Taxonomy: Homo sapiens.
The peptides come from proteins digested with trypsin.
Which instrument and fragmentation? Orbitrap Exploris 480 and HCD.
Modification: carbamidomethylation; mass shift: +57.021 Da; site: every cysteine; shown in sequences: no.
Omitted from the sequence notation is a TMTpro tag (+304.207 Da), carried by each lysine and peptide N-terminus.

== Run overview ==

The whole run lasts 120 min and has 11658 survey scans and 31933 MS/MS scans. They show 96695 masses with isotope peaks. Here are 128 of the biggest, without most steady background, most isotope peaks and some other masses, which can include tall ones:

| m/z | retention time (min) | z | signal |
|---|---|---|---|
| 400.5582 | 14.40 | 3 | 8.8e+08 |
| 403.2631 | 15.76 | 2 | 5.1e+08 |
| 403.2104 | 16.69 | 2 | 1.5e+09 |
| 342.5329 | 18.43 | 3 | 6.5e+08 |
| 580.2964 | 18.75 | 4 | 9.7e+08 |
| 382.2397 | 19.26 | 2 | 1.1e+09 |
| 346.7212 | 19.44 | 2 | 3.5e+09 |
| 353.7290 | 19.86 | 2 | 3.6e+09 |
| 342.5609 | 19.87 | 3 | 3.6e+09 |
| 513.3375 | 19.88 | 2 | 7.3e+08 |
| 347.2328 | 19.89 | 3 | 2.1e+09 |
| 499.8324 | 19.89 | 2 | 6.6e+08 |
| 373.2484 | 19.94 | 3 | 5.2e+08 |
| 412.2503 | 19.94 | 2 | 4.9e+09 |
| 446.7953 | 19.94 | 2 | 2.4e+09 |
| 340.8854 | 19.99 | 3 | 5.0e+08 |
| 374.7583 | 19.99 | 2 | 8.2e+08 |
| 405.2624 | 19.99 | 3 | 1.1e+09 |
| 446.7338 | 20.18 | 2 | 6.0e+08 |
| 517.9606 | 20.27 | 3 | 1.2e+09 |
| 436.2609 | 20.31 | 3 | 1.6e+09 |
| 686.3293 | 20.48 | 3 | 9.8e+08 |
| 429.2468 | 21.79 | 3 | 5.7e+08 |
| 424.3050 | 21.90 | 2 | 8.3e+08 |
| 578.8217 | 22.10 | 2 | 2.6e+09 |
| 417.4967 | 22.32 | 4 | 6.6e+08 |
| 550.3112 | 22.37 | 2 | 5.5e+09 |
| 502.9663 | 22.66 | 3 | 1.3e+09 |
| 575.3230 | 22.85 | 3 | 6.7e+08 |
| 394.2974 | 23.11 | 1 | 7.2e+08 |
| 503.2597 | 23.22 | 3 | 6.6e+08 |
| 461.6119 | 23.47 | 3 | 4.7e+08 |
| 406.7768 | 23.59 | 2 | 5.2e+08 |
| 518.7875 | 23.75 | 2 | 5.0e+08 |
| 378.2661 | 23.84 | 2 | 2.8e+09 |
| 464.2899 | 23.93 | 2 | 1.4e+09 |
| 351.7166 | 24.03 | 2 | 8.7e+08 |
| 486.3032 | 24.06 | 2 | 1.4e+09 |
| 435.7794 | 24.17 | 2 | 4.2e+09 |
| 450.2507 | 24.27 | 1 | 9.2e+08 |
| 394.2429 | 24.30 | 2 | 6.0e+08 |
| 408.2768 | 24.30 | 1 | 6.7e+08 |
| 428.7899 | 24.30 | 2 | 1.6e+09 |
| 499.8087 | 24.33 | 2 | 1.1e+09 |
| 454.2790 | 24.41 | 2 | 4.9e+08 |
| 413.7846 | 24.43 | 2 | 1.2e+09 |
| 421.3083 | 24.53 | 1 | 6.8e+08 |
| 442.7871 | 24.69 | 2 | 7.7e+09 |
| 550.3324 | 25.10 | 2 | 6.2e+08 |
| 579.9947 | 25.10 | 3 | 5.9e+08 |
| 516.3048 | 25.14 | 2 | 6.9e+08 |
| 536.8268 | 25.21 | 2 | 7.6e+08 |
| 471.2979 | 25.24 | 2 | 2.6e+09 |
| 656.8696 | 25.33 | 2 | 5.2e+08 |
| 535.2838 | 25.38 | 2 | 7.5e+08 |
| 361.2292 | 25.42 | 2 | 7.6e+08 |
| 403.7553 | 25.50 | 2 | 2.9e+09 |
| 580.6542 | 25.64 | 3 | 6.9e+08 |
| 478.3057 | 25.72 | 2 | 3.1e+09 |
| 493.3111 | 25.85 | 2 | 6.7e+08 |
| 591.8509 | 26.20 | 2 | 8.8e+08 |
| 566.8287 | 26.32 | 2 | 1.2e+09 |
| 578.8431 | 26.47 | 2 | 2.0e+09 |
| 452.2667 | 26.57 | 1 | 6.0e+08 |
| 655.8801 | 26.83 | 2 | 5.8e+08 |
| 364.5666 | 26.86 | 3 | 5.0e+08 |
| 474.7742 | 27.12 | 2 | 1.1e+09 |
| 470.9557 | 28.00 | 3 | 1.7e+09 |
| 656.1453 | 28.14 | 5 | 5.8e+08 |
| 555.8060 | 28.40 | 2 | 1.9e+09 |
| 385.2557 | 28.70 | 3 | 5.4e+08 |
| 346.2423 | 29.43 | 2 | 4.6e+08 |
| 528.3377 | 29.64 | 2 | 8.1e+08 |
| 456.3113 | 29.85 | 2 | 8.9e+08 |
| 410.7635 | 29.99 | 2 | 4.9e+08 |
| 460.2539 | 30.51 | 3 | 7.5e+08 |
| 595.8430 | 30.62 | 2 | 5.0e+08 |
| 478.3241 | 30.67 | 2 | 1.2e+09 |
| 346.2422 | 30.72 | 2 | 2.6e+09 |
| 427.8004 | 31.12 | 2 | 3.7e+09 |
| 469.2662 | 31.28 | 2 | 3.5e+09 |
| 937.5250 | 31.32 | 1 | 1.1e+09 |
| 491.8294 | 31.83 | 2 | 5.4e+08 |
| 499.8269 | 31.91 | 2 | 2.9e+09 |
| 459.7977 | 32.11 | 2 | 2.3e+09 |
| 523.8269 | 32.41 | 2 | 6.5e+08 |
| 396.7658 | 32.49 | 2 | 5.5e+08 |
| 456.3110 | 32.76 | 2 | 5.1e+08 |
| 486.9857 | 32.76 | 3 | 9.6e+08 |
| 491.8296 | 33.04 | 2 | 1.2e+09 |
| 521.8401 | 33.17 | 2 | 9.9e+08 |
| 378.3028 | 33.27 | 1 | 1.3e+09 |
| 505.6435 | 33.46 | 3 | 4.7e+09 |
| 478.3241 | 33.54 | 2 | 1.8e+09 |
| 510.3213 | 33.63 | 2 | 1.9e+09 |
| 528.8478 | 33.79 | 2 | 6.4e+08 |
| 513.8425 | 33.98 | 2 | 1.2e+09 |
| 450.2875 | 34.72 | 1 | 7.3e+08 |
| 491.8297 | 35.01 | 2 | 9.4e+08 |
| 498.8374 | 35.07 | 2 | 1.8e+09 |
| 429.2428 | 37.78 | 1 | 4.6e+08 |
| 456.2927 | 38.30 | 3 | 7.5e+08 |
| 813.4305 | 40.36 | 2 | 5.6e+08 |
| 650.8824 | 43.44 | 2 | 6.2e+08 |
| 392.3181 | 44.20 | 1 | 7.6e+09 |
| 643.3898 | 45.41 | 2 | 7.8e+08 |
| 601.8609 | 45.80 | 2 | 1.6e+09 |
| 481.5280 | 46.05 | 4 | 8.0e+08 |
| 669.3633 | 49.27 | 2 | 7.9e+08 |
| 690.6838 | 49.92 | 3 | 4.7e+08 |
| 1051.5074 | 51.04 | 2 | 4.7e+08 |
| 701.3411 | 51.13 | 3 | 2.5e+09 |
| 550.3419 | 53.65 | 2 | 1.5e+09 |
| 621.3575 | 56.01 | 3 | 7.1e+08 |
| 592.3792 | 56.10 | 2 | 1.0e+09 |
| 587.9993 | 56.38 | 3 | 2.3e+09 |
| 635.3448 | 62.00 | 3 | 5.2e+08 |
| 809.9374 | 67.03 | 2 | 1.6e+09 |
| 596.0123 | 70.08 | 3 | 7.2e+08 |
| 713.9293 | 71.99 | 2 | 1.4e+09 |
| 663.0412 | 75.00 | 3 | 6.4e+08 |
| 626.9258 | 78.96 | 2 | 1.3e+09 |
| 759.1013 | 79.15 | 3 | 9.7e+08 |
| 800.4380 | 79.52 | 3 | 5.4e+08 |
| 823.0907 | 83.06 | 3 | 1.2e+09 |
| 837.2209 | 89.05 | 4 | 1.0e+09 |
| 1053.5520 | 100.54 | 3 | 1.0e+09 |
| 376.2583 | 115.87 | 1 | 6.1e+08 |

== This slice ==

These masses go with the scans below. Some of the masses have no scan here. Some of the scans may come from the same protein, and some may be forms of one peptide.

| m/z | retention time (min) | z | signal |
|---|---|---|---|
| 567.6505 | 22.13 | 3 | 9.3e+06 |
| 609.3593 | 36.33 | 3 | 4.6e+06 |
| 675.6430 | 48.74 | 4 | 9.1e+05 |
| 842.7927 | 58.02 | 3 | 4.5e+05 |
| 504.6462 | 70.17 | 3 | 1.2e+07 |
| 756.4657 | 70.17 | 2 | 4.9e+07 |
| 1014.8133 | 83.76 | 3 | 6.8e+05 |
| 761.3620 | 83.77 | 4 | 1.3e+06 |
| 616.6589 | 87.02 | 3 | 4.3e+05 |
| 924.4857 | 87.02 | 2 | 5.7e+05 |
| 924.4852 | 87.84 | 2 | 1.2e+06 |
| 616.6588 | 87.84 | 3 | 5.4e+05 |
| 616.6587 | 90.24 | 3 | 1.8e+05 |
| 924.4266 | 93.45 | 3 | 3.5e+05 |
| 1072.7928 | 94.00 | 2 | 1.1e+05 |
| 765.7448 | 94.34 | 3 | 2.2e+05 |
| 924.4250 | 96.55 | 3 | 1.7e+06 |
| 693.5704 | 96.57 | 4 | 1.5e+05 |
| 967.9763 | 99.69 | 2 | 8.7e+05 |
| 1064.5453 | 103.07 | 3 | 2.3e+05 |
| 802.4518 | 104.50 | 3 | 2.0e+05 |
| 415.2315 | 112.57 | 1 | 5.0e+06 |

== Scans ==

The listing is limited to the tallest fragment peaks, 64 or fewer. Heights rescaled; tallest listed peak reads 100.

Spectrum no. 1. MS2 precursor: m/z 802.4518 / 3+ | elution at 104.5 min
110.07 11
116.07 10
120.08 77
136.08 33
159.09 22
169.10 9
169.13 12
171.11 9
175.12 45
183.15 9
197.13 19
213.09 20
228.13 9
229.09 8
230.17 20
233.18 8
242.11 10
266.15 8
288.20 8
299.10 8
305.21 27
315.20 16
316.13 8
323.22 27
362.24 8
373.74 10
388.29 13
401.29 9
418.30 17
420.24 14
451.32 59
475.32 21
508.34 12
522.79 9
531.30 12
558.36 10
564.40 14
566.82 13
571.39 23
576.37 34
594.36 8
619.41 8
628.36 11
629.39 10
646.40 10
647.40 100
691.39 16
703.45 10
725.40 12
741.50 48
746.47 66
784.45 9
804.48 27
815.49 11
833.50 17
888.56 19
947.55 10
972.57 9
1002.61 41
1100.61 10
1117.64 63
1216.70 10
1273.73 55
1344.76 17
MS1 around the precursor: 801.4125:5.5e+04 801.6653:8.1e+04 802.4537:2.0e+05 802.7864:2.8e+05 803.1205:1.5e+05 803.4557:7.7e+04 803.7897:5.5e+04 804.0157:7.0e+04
Possible sequences: {"GLTAVSNNAGVDNFGLGLLLR": 0.99}
Annotation: 647.40 = b4, 120.08 = F immonium, 746.47 = b5, 1117.64 = y10, 1273.73 = y12, 741.50 = y7, 175.12 = y1, 1002.61 = y9, 576.37 = b3, 305.21 = cleaved tag, 571.39 = y5, 475.32 = b2, 888.56 = y8, 833.50 = b6, 1344.76 = y13, 628.36 = y12-H2O(2+), 815.49 = b6-H2O, 558.36 = b3-H2O, 947.55 = b7, 629.39 = b4-H2O, 1216.70 = y11, 1100.61 = y10-NH3, 401.29 = y3, 171.11 = int. AV, 228.13 = int. AGV, 362.24 = b1, 288.20 = y2, 619.41 = a4, 316.13 = int. SNN, 229.09 = int. NN

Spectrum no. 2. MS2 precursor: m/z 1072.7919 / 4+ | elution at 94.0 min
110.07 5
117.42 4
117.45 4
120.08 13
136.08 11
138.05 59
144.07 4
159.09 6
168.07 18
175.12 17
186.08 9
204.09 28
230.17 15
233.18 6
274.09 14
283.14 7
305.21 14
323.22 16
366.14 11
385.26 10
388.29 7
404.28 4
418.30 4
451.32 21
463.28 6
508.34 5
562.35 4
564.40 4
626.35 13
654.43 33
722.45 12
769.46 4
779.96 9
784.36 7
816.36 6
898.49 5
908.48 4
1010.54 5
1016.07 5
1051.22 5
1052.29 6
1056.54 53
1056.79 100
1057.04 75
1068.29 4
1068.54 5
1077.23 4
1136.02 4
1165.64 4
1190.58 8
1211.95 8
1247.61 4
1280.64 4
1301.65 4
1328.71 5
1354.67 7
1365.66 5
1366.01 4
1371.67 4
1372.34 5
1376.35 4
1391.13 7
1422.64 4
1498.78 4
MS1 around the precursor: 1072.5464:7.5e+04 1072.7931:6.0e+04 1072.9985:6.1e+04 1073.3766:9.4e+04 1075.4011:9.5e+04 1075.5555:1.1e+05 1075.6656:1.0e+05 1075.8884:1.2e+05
Possible sequences: {"SM(+15.99)DFEEAERSEPTQALELTEDDIKEDGIVPLR picked at isotope +1": 0.90}
Annotation: 1056.79 = precursor-CH4SO(4+) 13C, 1057.04 = precursor-CH4SO(4+) 13C2, 1056.54 = precursor-CH4SO(4+), 654.43 = y6, 175.12 = y1, 305.21 = cleaved tag, 120.08 = F immonium, 722.45 = y10(2+), 385.26 = y3, 779.96 = y11(2+), 1211.95 = y29(3+), 816.36 = b11(2+), 898.49 = y8, 1328.71 = y21(2+), 1068.54 = precursor-NH3(4+) 13C, 1068.29 = precursor-NH3(4+), 1136.02 = b17(2+), 1301.65 = b29(3+), 1371.67 = b31(3+), 1422.64 = b22(2+), 1165.64 = y18(2+), 769.46 = y7

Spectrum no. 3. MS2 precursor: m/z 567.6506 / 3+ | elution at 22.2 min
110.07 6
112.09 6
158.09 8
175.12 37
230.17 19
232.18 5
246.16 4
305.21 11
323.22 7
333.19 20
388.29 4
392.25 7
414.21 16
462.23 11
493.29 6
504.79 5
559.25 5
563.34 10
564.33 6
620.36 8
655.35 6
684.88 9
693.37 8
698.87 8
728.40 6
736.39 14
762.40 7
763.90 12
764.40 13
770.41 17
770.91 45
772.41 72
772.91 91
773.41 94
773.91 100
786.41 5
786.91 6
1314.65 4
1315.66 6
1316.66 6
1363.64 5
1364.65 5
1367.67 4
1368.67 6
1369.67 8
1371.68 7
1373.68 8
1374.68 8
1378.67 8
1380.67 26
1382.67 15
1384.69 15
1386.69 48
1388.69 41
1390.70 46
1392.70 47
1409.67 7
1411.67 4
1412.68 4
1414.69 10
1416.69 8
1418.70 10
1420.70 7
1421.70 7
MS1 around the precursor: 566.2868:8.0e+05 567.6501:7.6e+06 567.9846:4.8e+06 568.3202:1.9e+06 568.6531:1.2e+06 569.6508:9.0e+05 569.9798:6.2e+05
Possible sequences: {"STAQ(+0.98)KNESAR": 0.90}
Annotation: 175.12 = y1, 333.19 = y3, 305.21 = cleaved tag, 462.23 = y4, 563.34 = b5(2+), 684.88 = b7(2+), 158.09 = y1-NH3, 693.37 = b4, 620.36 = b6(2+), 392.25 = b1, 564.33 = b3, 112.09 = R-NH3 immonium, 728.40 = b8(2+), 655.35 = y9(2+), 493.29 = b2, 504.79 = y6(2+), 559.25 = y5-NH3, 246.16 = y2

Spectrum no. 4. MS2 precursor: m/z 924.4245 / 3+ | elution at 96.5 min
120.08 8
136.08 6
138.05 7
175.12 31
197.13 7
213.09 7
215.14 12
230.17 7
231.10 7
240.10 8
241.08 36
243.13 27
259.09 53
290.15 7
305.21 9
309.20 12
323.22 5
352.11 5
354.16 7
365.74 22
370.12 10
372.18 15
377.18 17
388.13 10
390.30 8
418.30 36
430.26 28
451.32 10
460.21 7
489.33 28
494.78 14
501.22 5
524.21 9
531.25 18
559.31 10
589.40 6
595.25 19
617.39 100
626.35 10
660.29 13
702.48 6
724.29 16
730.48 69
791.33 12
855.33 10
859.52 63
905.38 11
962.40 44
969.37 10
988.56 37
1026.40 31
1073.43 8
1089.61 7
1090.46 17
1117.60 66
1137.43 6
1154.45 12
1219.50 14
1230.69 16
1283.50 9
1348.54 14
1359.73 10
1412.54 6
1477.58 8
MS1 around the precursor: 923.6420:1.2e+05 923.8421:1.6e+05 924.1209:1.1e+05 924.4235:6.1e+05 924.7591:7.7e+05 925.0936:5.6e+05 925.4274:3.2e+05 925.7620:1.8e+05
Possible sequences: {"IAQLEEELEEEQGNMEAM(+15.99)SDR": 0.99}
Annotation: 617.39 = b3, 730.48 = b4, 1117.60 = b7, 859.52 = b5, 259.09 = int. EE, 962.40 = y9-CH4SO, 988.56 = b6, 418.30 = b1, 241.08 = int. EE-H2O, 1026.40 = y9, 175.12 = y1, 489.33 = b2, 243.13 = int. LE, 595.25 = y5, 531.25 = y5-CH4SO, 377.18 = y3, 1090.46 = y10-CH4SO, 724.29 = y6, 1230.69 = b8, 372.18 = int. LEE, 1219.50 = y11-CH4SO, 1348.54 = y12-CH4SO, 660.29 = y6-CH4SO, 1154.45 = y10, 215.14 = int. LE-CO, 791.33 = y7-CH4SO, 905.38 = y8-CH4SO, 1359.73 = b9, 855.33 = y7, 370.12 = int. EEE-H2O, 969.37 = y8, 388.13 = int. EEE, 305.21 = cleaved tag, 524.21 = y4, 1283.50 = y11, 390.30 = a1, 1477.58 = y13-CH4SO, 1089.61 = a7, 231.10 = int. EE-CO, 460.21 = y4-CH4SO, 354.16 = int. LEE-H2O, 290.15 = y2, 1412.54 = y12, 702.48 = a4, 589.40 = a3, 1137.43 = y10-NH3, 501.22 = int. LEEE

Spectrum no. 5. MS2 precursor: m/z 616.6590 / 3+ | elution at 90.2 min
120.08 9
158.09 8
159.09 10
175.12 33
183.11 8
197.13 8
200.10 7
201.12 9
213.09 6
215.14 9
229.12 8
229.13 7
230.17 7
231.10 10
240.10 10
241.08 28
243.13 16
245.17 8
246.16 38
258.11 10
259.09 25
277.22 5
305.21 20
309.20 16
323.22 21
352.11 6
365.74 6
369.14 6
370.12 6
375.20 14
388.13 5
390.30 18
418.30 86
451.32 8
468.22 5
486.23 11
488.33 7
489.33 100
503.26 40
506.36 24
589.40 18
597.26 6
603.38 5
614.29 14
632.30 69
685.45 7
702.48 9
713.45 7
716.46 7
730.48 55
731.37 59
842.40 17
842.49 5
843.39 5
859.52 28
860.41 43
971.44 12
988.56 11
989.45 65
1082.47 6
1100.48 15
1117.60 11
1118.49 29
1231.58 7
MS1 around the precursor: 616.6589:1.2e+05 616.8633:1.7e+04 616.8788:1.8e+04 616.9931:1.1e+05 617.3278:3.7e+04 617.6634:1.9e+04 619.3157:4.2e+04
Possible sequences: {"IAQLEEQ(+0.98)VEQEAR": 0.99}
Annotation: 489.33 = b2, 418.30 = b1, 632.30 = y5, 989.45 = y8, 731.37 = y6, 730.48 = b4, 860.41 = y7, 503.26 = y4, 246.16 = y2, 175.12 = y1, 1118.49 = y9, 241.08 = int. EE-H2O, 859.52 = b5, 259.09 = int. EE, 305.21 = cleaved tag, 390.30 = a1, 589.40 = a3, 842.40 = y7-H2O, 243.13 = int. LE, 1100.48 = y9-H2O, 375.20 = y3, 614.29 = y5-H2O, 971.44 = y8-H2O, 1117.60 = b7, 486.23 = y4-NH3, 988.56 = b6, 258.11 = int. EQ, 231.10 = int. EE-CO, 240.10 = int. EQ-H2O, 215.14 = int. LE-CO, 702.48 = a4, 201.12 = int. Q(+0.98)V-CO, 229.12 = int. Q(+0.98)V, 158.09 = y1-NH3, 229.13 = y2-NH3, 200.10 = int. AQ, 713.45 = b4-NH3, 1231.58 = y10, 370.12 = int. EEQ(+0.98)-H2O, 842.49 = b5-NH3, 388.13 = int. EEQ(+0.98)

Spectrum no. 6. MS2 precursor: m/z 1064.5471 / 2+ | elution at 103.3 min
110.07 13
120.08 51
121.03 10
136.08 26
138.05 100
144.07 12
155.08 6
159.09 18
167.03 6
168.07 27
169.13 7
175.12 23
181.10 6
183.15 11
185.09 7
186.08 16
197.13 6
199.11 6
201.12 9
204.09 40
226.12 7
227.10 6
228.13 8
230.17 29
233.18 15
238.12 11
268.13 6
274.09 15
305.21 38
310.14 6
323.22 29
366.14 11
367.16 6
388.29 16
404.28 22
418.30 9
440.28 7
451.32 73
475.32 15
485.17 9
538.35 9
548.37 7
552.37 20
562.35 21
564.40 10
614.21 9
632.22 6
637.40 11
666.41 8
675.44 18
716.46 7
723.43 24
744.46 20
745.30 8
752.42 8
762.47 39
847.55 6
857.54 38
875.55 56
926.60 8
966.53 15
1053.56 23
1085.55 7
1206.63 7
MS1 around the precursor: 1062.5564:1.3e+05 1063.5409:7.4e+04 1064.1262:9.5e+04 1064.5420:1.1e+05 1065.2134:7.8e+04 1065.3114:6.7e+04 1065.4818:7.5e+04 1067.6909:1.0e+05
Possible sequences: no peptide assigned

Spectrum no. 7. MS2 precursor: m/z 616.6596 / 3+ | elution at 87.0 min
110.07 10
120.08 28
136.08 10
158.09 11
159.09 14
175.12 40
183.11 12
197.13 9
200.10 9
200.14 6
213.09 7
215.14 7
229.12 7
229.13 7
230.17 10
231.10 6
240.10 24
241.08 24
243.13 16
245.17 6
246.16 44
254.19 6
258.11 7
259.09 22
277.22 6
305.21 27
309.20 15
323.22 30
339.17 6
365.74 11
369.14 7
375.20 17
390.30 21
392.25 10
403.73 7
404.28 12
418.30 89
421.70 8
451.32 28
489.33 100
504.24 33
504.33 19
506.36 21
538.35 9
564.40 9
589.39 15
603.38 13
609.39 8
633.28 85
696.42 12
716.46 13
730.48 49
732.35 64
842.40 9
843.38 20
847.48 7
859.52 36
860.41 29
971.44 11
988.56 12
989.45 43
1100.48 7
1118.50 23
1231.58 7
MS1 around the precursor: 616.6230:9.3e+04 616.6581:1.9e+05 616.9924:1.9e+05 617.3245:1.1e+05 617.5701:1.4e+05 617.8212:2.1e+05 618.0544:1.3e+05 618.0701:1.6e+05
The same precursor as scan 5, but 3 min earlier. A modification may sit on another residue here, which would move the fragments between the two sites. The peaks in common include that scan's b6, y1, y2, y3, y7, y8, y9 and y10.
Possible sequences: {"IAQLEEQVEQ(+0.98)EAR": 0.99}
Annotation: 489.33 = b2, 418.30 = b1, 633.28 = y5, 732.35 = y6, 730.48 = b4, 246.16 = y2, 989.45 = y8, 175.12 = y1, 859.52 = b5, 504.24 = y4, 860.41 = y7, 305.21 = cleaved tag, 240.10 = int. EQ-H2O, 241.08 = int. EE-H2O, 1118.50 = y9, 259.09 = int. EE, 390.30 = a1, 843.38 = y7-NH3, 375.20 = y3, 243.13 = int. LE, 589.39 = a3, 988.56 = b6, 158.09 = y1-NH3, 971.44 = y8-H2O, 842.40 = y7-H2O, 200.10 = int. AQ, 421.70 = y7-H2O(2+), 258.11 = int. EQ, 229.13 = y2-NH3, 229.12 = int. VE, 1100.48 = y9-H2O, 215.14 = int. LE-CO, 1231.58 = y10, 231.10 = int. EE-CO

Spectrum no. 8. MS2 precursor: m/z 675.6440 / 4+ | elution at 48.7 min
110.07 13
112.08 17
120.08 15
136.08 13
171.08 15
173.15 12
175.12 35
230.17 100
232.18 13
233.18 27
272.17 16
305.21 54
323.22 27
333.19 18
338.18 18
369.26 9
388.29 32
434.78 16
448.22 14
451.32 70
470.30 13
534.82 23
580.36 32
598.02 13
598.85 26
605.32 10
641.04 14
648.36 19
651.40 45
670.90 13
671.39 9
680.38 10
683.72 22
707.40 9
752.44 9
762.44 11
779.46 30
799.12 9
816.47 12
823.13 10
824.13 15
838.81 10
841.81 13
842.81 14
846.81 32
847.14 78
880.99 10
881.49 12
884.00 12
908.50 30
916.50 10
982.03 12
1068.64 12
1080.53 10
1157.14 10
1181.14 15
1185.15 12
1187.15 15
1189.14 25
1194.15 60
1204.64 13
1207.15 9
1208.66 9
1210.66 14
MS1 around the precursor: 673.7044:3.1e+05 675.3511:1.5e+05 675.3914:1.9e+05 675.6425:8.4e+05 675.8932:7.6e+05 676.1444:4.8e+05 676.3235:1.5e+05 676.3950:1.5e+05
Possible sequences: {"KMAEQYKEQAEK": 0.99}
Annotation: 451.32 = y1, 305.21 = cleaved tag, 651.40 = y3, 580.36 = y2, 908.50 = y5, 779.46 = y4, 598.85 = b5(2+), 534.82 = b4(2+), 683.72 = b9(3+), 434.78 = b2(2+), 641.04 = b8(3+), 598.02 = b7(3+), 136.08 = Y immonium, 670.90 = y6(2+), 470.30 = b3(2+), 881.49 = y9(2+) 13C, 982.03 = y11(2+), 816.47 = y8(2+), 1068.64 = b4, 762.44 = y4-NH3, 880.99 = y9(2+), 916.50 = y10(2+), 680.38 = b6(2+), 369.26 = b1(2+), 752.44 = y7(2+), 707.40 = b10(3+), 671.39 = precursor-NH3(4+)

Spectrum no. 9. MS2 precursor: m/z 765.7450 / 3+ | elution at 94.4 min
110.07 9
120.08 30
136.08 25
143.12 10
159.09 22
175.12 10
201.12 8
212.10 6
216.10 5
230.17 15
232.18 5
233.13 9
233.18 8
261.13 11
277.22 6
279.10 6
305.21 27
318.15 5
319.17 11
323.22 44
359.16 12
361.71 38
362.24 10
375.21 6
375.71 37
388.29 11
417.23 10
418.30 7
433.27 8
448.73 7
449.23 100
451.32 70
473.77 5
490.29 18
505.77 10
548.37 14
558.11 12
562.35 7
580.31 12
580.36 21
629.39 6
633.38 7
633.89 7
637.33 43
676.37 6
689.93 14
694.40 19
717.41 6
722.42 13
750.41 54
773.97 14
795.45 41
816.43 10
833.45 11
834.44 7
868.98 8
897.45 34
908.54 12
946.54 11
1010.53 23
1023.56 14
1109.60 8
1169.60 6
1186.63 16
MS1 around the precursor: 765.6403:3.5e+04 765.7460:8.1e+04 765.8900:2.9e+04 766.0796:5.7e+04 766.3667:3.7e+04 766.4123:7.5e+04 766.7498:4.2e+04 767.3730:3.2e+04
Possible sequences: {"GAM(+15.99)GIM(+15.99)LVYDITNEK": 0.99}
Annotation: 451.32 = y1, 750.41 = b5, 637.33 = b4, 795.45 = y4, 897.45 = b6, 305.21 = cleaved tag, 136.08 = Y immonium, 1010.53 = b7, 580.36 = y2, 694.40 = y3, 1186.63 = y7, 1023.56 = y6, 722.42 = a5, 580.31 = b3, 908.54 = y5, 946.54 = b7-CH4SO, 833.45 = b6-CH4SO, 362.24 = b1, 433.27 = b2, 1109.60 = b8, 562.35 = y2-H2O, 1169.60 = y7-NH3, 318.15 = int. M(+15.99)GI

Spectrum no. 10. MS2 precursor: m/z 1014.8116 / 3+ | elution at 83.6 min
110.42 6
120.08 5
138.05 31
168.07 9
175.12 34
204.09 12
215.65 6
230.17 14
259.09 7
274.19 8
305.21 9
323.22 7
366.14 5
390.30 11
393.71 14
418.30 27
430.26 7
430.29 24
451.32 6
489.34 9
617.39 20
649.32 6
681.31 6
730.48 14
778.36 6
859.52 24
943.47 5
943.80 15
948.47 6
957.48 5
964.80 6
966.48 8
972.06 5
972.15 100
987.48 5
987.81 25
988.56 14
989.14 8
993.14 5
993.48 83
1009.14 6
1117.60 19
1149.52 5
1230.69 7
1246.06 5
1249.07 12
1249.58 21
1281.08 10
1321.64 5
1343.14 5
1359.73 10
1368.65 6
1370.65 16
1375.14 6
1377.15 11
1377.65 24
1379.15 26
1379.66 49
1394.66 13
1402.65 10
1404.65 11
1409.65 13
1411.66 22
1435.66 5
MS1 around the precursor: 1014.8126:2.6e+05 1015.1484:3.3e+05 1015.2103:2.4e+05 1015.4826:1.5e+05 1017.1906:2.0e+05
Against scan 4, the neutral mass is about 271.16 Da heavier. Recurring here: that scan's b3, b4, b5, b6, b7, b8, b9 and y1.
Possible sequences: {"IAQLEEELEEEQGNM(+15.99)EAM(+15.99)SDRVR": 0.99}
Annotation: 993.48 = precursor-CH4SO(3+), 175.12 = y1, 418.30 = b1, 430.29 = y3, 859.52 = b5, 617.39 = b3, 1117.60 = b7, 730.48 = b4, 988.56 = b6, 390.30 = a1, 1359.73 = b9, 305.21 = cleaved tag, 489.34 = b2, 274.19 = y2, 1230.69 = b8, 1009.14 = precursor-NH3(3+), 215.65 = y3(2+)

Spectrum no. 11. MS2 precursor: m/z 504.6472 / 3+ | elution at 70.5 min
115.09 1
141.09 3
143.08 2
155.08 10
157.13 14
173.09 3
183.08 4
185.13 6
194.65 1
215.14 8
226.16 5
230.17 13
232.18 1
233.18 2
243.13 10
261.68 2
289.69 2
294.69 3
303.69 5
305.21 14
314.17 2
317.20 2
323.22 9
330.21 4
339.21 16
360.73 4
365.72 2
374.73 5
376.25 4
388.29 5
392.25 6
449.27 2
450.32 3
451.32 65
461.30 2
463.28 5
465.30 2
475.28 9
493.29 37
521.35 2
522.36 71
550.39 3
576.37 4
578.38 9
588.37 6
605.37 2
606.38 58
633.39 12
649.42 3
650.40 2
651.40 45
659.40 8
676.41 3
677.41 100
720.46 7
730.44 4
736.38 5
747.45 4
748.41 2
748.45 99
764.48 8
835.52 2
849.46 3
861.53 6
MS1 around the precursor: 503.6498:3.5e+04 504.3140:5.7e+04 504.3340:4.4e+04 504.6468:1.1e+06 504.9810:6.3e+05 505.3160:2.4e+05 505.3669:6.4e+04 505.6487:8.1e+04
Possible sequences: {"STIAALEAK": 0.99}
Annotation: 677.41 = b4, 748.45 = b5, 522.36 = y2, 451.32 = y1, 606.38 = b3, 651.40 = y3, 493.29 = b2, 305.21 = cleaved tag, 157.13 = int. IA-CO, 633.39 = y3-H2O, 243.13 = int. LE, 475.28 = b2-H2O, 578.38 = a3, 659.40 = b4-H2O, 764.48 = y4, 215.14 = int. TI, 720.46 = a5, 588.37 = b3-H2O, 392.25 = b1, 861.53 = b6, 185.13 = int. IA, 226.16 = y1(2+), 730.44 = b5-H2O, 747.45 = y4-NH3, 649.42 = a4, 261.68 = y2(2+), 835.52 = y5, 465.30 = a2, 317.20 = y3-H2O(2+), 314.17 = int. ALE, 143.08 = int. AA, 115.09 = int. AA-CO

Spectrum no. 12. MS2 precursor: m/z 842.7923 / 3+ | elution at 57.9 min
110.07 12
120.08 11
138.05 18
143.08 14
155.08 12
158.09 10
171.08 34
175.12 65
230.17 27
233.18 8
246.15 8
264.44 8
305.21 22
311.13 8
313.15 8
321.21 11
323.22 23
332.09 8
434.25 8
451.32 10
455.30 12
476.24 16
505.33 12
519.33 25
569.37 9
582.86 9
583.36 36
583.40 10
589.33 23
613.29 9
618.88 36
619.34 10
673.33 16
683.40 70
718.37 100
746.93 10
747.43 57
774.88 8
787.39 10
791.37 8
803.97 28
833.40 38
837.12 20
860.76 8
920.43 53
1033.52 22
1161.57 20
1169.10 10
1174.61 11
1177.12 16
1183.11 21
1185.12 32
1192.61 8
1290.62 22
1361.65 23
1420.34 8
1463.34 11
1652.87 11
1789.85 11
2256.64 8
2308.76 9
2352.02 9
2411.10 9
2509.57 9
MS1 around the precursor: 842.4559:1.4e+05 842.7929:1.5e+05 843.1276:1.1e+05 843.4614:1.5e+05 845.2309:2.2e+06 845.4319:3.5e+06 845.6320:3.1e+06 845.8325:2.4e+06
Possible sequences: {"KATQQAEQLSN(+0.98)ELATER": 0.99}
Annotation: 718.37 = y6, 683.40 = b7(2+), 175.12 = y1, 747.43 = b8(2+), 920.43 = y8, 833.40 = y7, 583.36 = b5(2+), 618.88 = b6(2+), 803.97 = b9(2+), 519.33 = b4(2+), 589.33 = y5, 1361.65 = y12, 305.21 = cleaved tag, 1033.52 = y9, 1290.62 = y11, 1161.57 = y10, 837.12 = precursor-NH3(3+), 476.24 = y4, 455.30 = b3(2+), 1789.85 = y16, 158.09 = y1-NH3

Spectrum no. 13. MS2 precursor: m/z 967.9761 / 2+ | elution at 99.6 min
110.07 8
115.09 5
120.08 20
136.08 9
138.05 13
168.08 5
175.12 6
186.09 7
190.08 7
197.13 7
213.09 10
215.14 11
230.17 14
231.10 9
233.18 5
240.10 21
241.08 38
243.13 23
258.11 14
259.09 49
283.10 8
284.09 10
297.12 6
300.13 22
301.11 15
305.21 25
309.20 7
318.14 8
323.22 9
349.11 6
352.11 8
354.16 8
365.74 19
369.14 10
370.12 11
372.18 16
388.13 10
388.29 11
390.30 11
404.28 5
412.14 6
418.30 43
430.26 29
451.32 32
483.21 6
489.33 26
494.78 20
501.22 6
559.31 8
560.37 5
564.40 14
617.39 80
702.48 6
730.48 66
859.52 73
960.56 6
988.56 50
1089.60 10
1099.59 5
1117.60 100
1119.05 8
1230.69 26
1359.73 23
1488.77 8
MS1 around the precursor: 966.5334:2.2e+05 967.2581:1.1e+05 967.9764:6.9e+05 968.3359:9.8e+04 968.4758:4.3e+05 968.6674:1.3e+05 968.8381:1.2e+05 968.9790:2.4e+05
Relative to scan 4, the neutral mass is about 836.31 Da lighter. Shared peaks include scan 4's b2, b3, b4, b5, b6, b7, b8 and b9. Moved by the same mass: scan 4's y9 to 190.08 (y2 here), y10 to 318.14 (y3 here).
Possible sequences: {"IAQLEEELEEEQGN": 0.99}
Annotation: 1117.60 = b7, 617.39 = b3, 859.52 = b5, 730.48 = b4, 988.56 = b6, 259.09 = int. EE, 418.30 = b1, 241.08 = int. EE-H2O, 1230.69 = b8, 489.33 = b2, 305.21 = cleaved tag, 1359.73 = b9, 243.13 = int. LE, 300.13 = y3-H2O, 240.10 = int. EQ-H2O, 372.18 = int. LEE, 301.11 = y3-NH3, 258.11 = int. EQ, 370.12 = int. EEE-H2O, 215.14 = int. LE-CO, 390.30 = a1, 388.13 = int. EEE, 1089.60 = a7, 231.10 = int. EE-CO, 354.16 = int. LEE-H2O, 318.14 = y3, 1488.77 = b10, 186.09 = int. QG, 190.08 = y2, 702.48 = a4, 960.56 = a6, 501.22 = int. LEEE, 1099.59 = b7-H2O

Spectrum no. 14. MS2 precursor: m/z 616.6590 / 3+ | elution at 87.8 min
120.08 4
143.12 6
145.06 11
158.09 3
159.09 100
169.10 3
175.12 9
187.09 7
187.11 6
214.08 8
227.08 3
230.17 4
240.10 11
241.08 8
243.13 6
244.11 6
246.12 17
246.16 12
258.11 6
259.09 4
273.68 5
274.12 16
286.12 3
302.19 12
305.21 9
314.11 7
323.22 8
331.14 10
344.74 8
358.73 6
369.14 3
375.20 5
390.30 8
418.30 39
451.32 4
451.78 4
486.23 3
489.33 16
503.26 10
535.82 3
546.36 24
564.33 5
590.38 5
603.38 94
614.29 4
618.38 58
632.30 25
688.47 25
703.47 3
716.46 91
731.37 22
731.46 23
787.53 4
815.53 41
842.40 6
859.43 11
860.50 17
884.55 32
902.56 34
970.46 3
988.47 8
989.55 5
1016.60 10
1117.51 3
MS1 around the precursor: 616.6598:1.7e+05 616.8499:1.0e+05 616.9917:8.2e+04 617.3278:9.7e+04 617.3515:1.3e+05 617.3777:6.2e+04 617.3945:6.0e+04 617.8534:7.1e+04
Same precursor as scan 5, but 2 min earlier. A modification may sit on another residue here, which would move the fragments between the two sites. Shared peaks include scan 5's b1, b2, y1, y2, y3, y4, y5 and y6.
Possible sequences: {"IAQ(+0.98)LEEQVEQEAR": 0.99}
Annotation: 618.38 = b3, 418.30 = b1, 632.30 = y5, 731.46 = b4, 731.37 = y6, 860.50 = b5, 489.33 = b2, 246.16 = y2, 859.43 = y7, 503.26 = y4, 175.12 = y1, 305.21 = cleaved tag, 390.30 = a1, 988.47 = y8, 842.40 = y7-NH3, 590.38 = a3, 989.55 = b6, 375.20 = y3, 614.29 = y5-H2O, 486.23 = y4-NH3, 703.47 = a4, 970.46 = y8-H2O, 158.09 = y1-NH3, 1117.51 = y9

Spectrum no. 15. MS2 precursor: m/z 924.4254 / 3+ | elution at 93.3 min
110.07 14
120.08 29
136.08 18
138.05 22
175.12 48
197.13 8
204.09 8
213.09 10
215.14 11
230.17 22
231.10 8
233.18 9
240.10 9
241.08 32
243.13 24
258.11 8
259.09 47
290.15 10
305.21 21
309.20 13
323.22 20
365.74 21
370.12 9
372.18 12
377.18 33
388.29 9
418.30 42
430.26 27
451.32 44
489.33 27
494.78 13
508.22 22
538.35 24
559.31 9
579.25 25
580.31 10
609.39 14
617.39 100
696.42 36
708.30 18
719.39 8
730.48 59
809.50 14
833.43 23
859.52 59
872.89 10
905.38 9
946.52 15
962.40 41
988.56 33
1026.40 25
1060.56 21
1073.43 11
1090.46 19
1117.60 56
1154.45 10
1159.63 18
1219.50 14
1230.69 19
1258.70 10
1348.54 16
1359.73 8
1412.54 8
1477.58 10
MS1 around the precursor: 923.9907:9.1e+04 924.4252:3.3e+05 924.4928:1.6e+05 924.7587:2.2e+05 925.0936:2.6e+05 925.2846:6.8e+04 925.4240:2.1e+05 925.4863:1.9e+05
The same precursor as scan 4, but 3 min earlier. A modification may sit on another residue here, which would move the fragments between the two sites. Shared peaks include that scan's b8, b9, y1, y2, y3, y9, y10 and y12.
Possible sequences: {"IAQLEEELEEEQGNM(+15.99)EAMSDR": 0.99}
Annotation: 617.39 = b3, 730.48 = b4, 859.52 = b5, 1117.60 = b7, 175.12 = y1, 259.09 = int. EE, 418.30 = b1, 962.40 = y9-CH4SO, 377.18 = y3, 988.56 = b6, 241.08 = int. EE-H2O, 489.33 = b2, 579.25 = y5, 1026.40 = y9, 243.13 = int. LE, 508.22 = y4, 305.21 = cleaved tag, 1090.46 = y10-CH4SO, 1230.69 = b8, 708.30 = y6, 1348.54 = y12-CH4SO, 1219.50 = y11-CH4SO, 372.18 = int. LEE, 215.14 = int. LE-CO, 1154.45 = y10, 1477.58 = y13-CH4SO, 290.15 = y2, 240.10 = int. EQ-H2O, 905.38 = y8-CH4SO, 231.10 = int. EE-CO, 1359.73 = b9, 258.11 = int. EQ, 1412.54 = y12

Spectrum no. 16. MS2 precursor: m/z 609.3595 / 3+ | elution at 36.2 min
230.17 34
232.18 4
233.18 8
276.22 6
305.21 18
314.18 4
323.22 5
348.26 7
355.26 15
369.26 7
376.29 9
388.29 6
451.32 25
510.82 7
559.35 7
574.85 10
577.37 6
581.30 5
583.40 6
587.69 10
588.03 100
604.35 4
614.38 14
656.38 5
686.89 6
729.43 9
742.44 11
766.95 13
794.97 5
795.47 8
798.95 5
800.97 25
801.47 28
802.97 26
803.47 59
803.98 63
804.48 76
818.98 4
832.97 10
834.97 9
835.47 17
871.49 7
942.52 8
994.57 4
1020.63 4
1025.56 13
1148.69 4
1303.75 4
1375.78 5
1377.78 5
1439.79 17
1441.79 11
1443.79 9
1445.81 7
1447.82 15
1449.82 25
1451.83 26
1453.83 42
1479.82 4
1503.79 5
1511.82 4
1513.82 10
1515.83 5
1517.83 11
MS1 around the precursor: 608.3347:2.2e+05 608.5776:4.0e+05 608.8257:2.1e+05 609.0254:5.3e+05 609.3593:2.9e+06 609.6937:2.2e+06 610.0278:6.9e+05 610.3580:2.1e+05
Possible sequences: {"KM(+15.99)AEQYK": 0.90}
Annotation: 588.03 = precursor-CH4SO(3+), 451.32 = y1, 305.21 = cleaved tag, 614.38 = y2, 1025.56 = y6-CH4SO, 742.44 = y3, 942.52 = y5, 871.49 = y4, 369.26 = b1(2+), 1020.63 = b4-CH4SO, 1148.69 = b5-CH4SO

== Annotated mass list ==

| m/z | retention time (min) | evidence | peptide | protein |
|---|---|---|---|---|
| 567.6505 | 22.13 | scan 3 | STAQ(+0.98)KNESAR | MYH11 |
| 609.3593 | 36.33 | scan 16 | KM(+15.99)AEQYK | MYH11 |
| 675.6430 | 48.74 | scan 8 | KMAEQYKEQAEK | MYH11 |
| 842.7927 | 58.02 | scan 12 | KATQQAEQLSN(+0.98)ELATER | MYH11 |
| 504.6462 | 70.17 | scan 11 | STIAALEAK | MYH11 |
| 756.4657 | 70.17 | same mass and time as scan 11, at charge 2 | STIAALEAK | MYH11 |
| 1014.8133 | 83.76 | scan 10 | IAQLEEELEEEQGNM(+15.99)EAM(+15.99)SDRVR | MYH11 |
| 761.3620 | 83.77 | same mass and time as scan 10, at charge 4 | IAQLEEELEEEQGNM(+15.99)EAM(+15.99)SDRVR | MYH11 |
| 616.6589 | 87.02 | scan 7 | IAQLEEQVEQ(+0.98)EAR | MYH11 |
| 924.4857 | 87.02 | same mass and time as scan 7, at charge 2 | IAQLEEQVEQ(+0.98)EAR | MYH11 |
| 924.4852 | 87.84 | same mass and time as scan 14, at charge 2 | IAQ(+0.98)LEEQVEQEAR | MYH11 |
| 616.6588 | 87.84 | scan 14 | IAQ(+0.98)LEEQVEQEAR | MYH11 |
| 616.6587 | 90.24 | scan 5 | IAQLEEQ(+0.98)VEQEAR | MYH11 |
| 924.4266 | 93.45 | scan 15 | IAQLEEELEEEQGNM(+15.99)EAMSDR | MYH11 |
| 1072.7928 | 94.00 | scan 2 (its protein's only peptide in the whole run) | SM(+15.99)DFEEAERSEPTQALELTEDDIKEDGIVPLR picked at isotope +1 | TXNL1 (rests on one peptide) |
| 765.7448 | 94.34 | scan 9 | GAM(+15.99)GIM(+15.99)LVYDITNEK | RAB8B (or a close relative) |
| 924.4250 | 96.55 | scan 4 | IAQLEEELEEEQGNMEAM(+15.99)SDR | MYH11 |
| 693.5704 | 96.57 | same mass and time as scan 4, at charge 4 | IAQLEEELEEEQGNMEAM(+15.99)SDR | MYH11 |
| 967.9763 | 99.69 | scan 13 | IAQLEEELEEEQGN | MYH11 (or a close relative) |
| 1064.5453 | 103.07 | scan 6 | unknown | - |
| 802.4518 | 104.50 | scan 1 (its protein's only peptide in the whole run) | GLTAVSNNAGVDNFGLGLLLR | OXCT1 (rests on one peptide) |
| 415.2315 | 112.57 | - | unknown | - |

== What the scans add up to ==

- Scans 3, 4, 5, 7, 8, 10, 11, 12, 13, 14, 15 and 16: 9 peptides of Myosin-11 (MYH11, P35749). These scans cover residues 1738-1787, 1814-1835 and 1863-1874 of its 1972 residues. 1 of the peptides could also come from a close relative.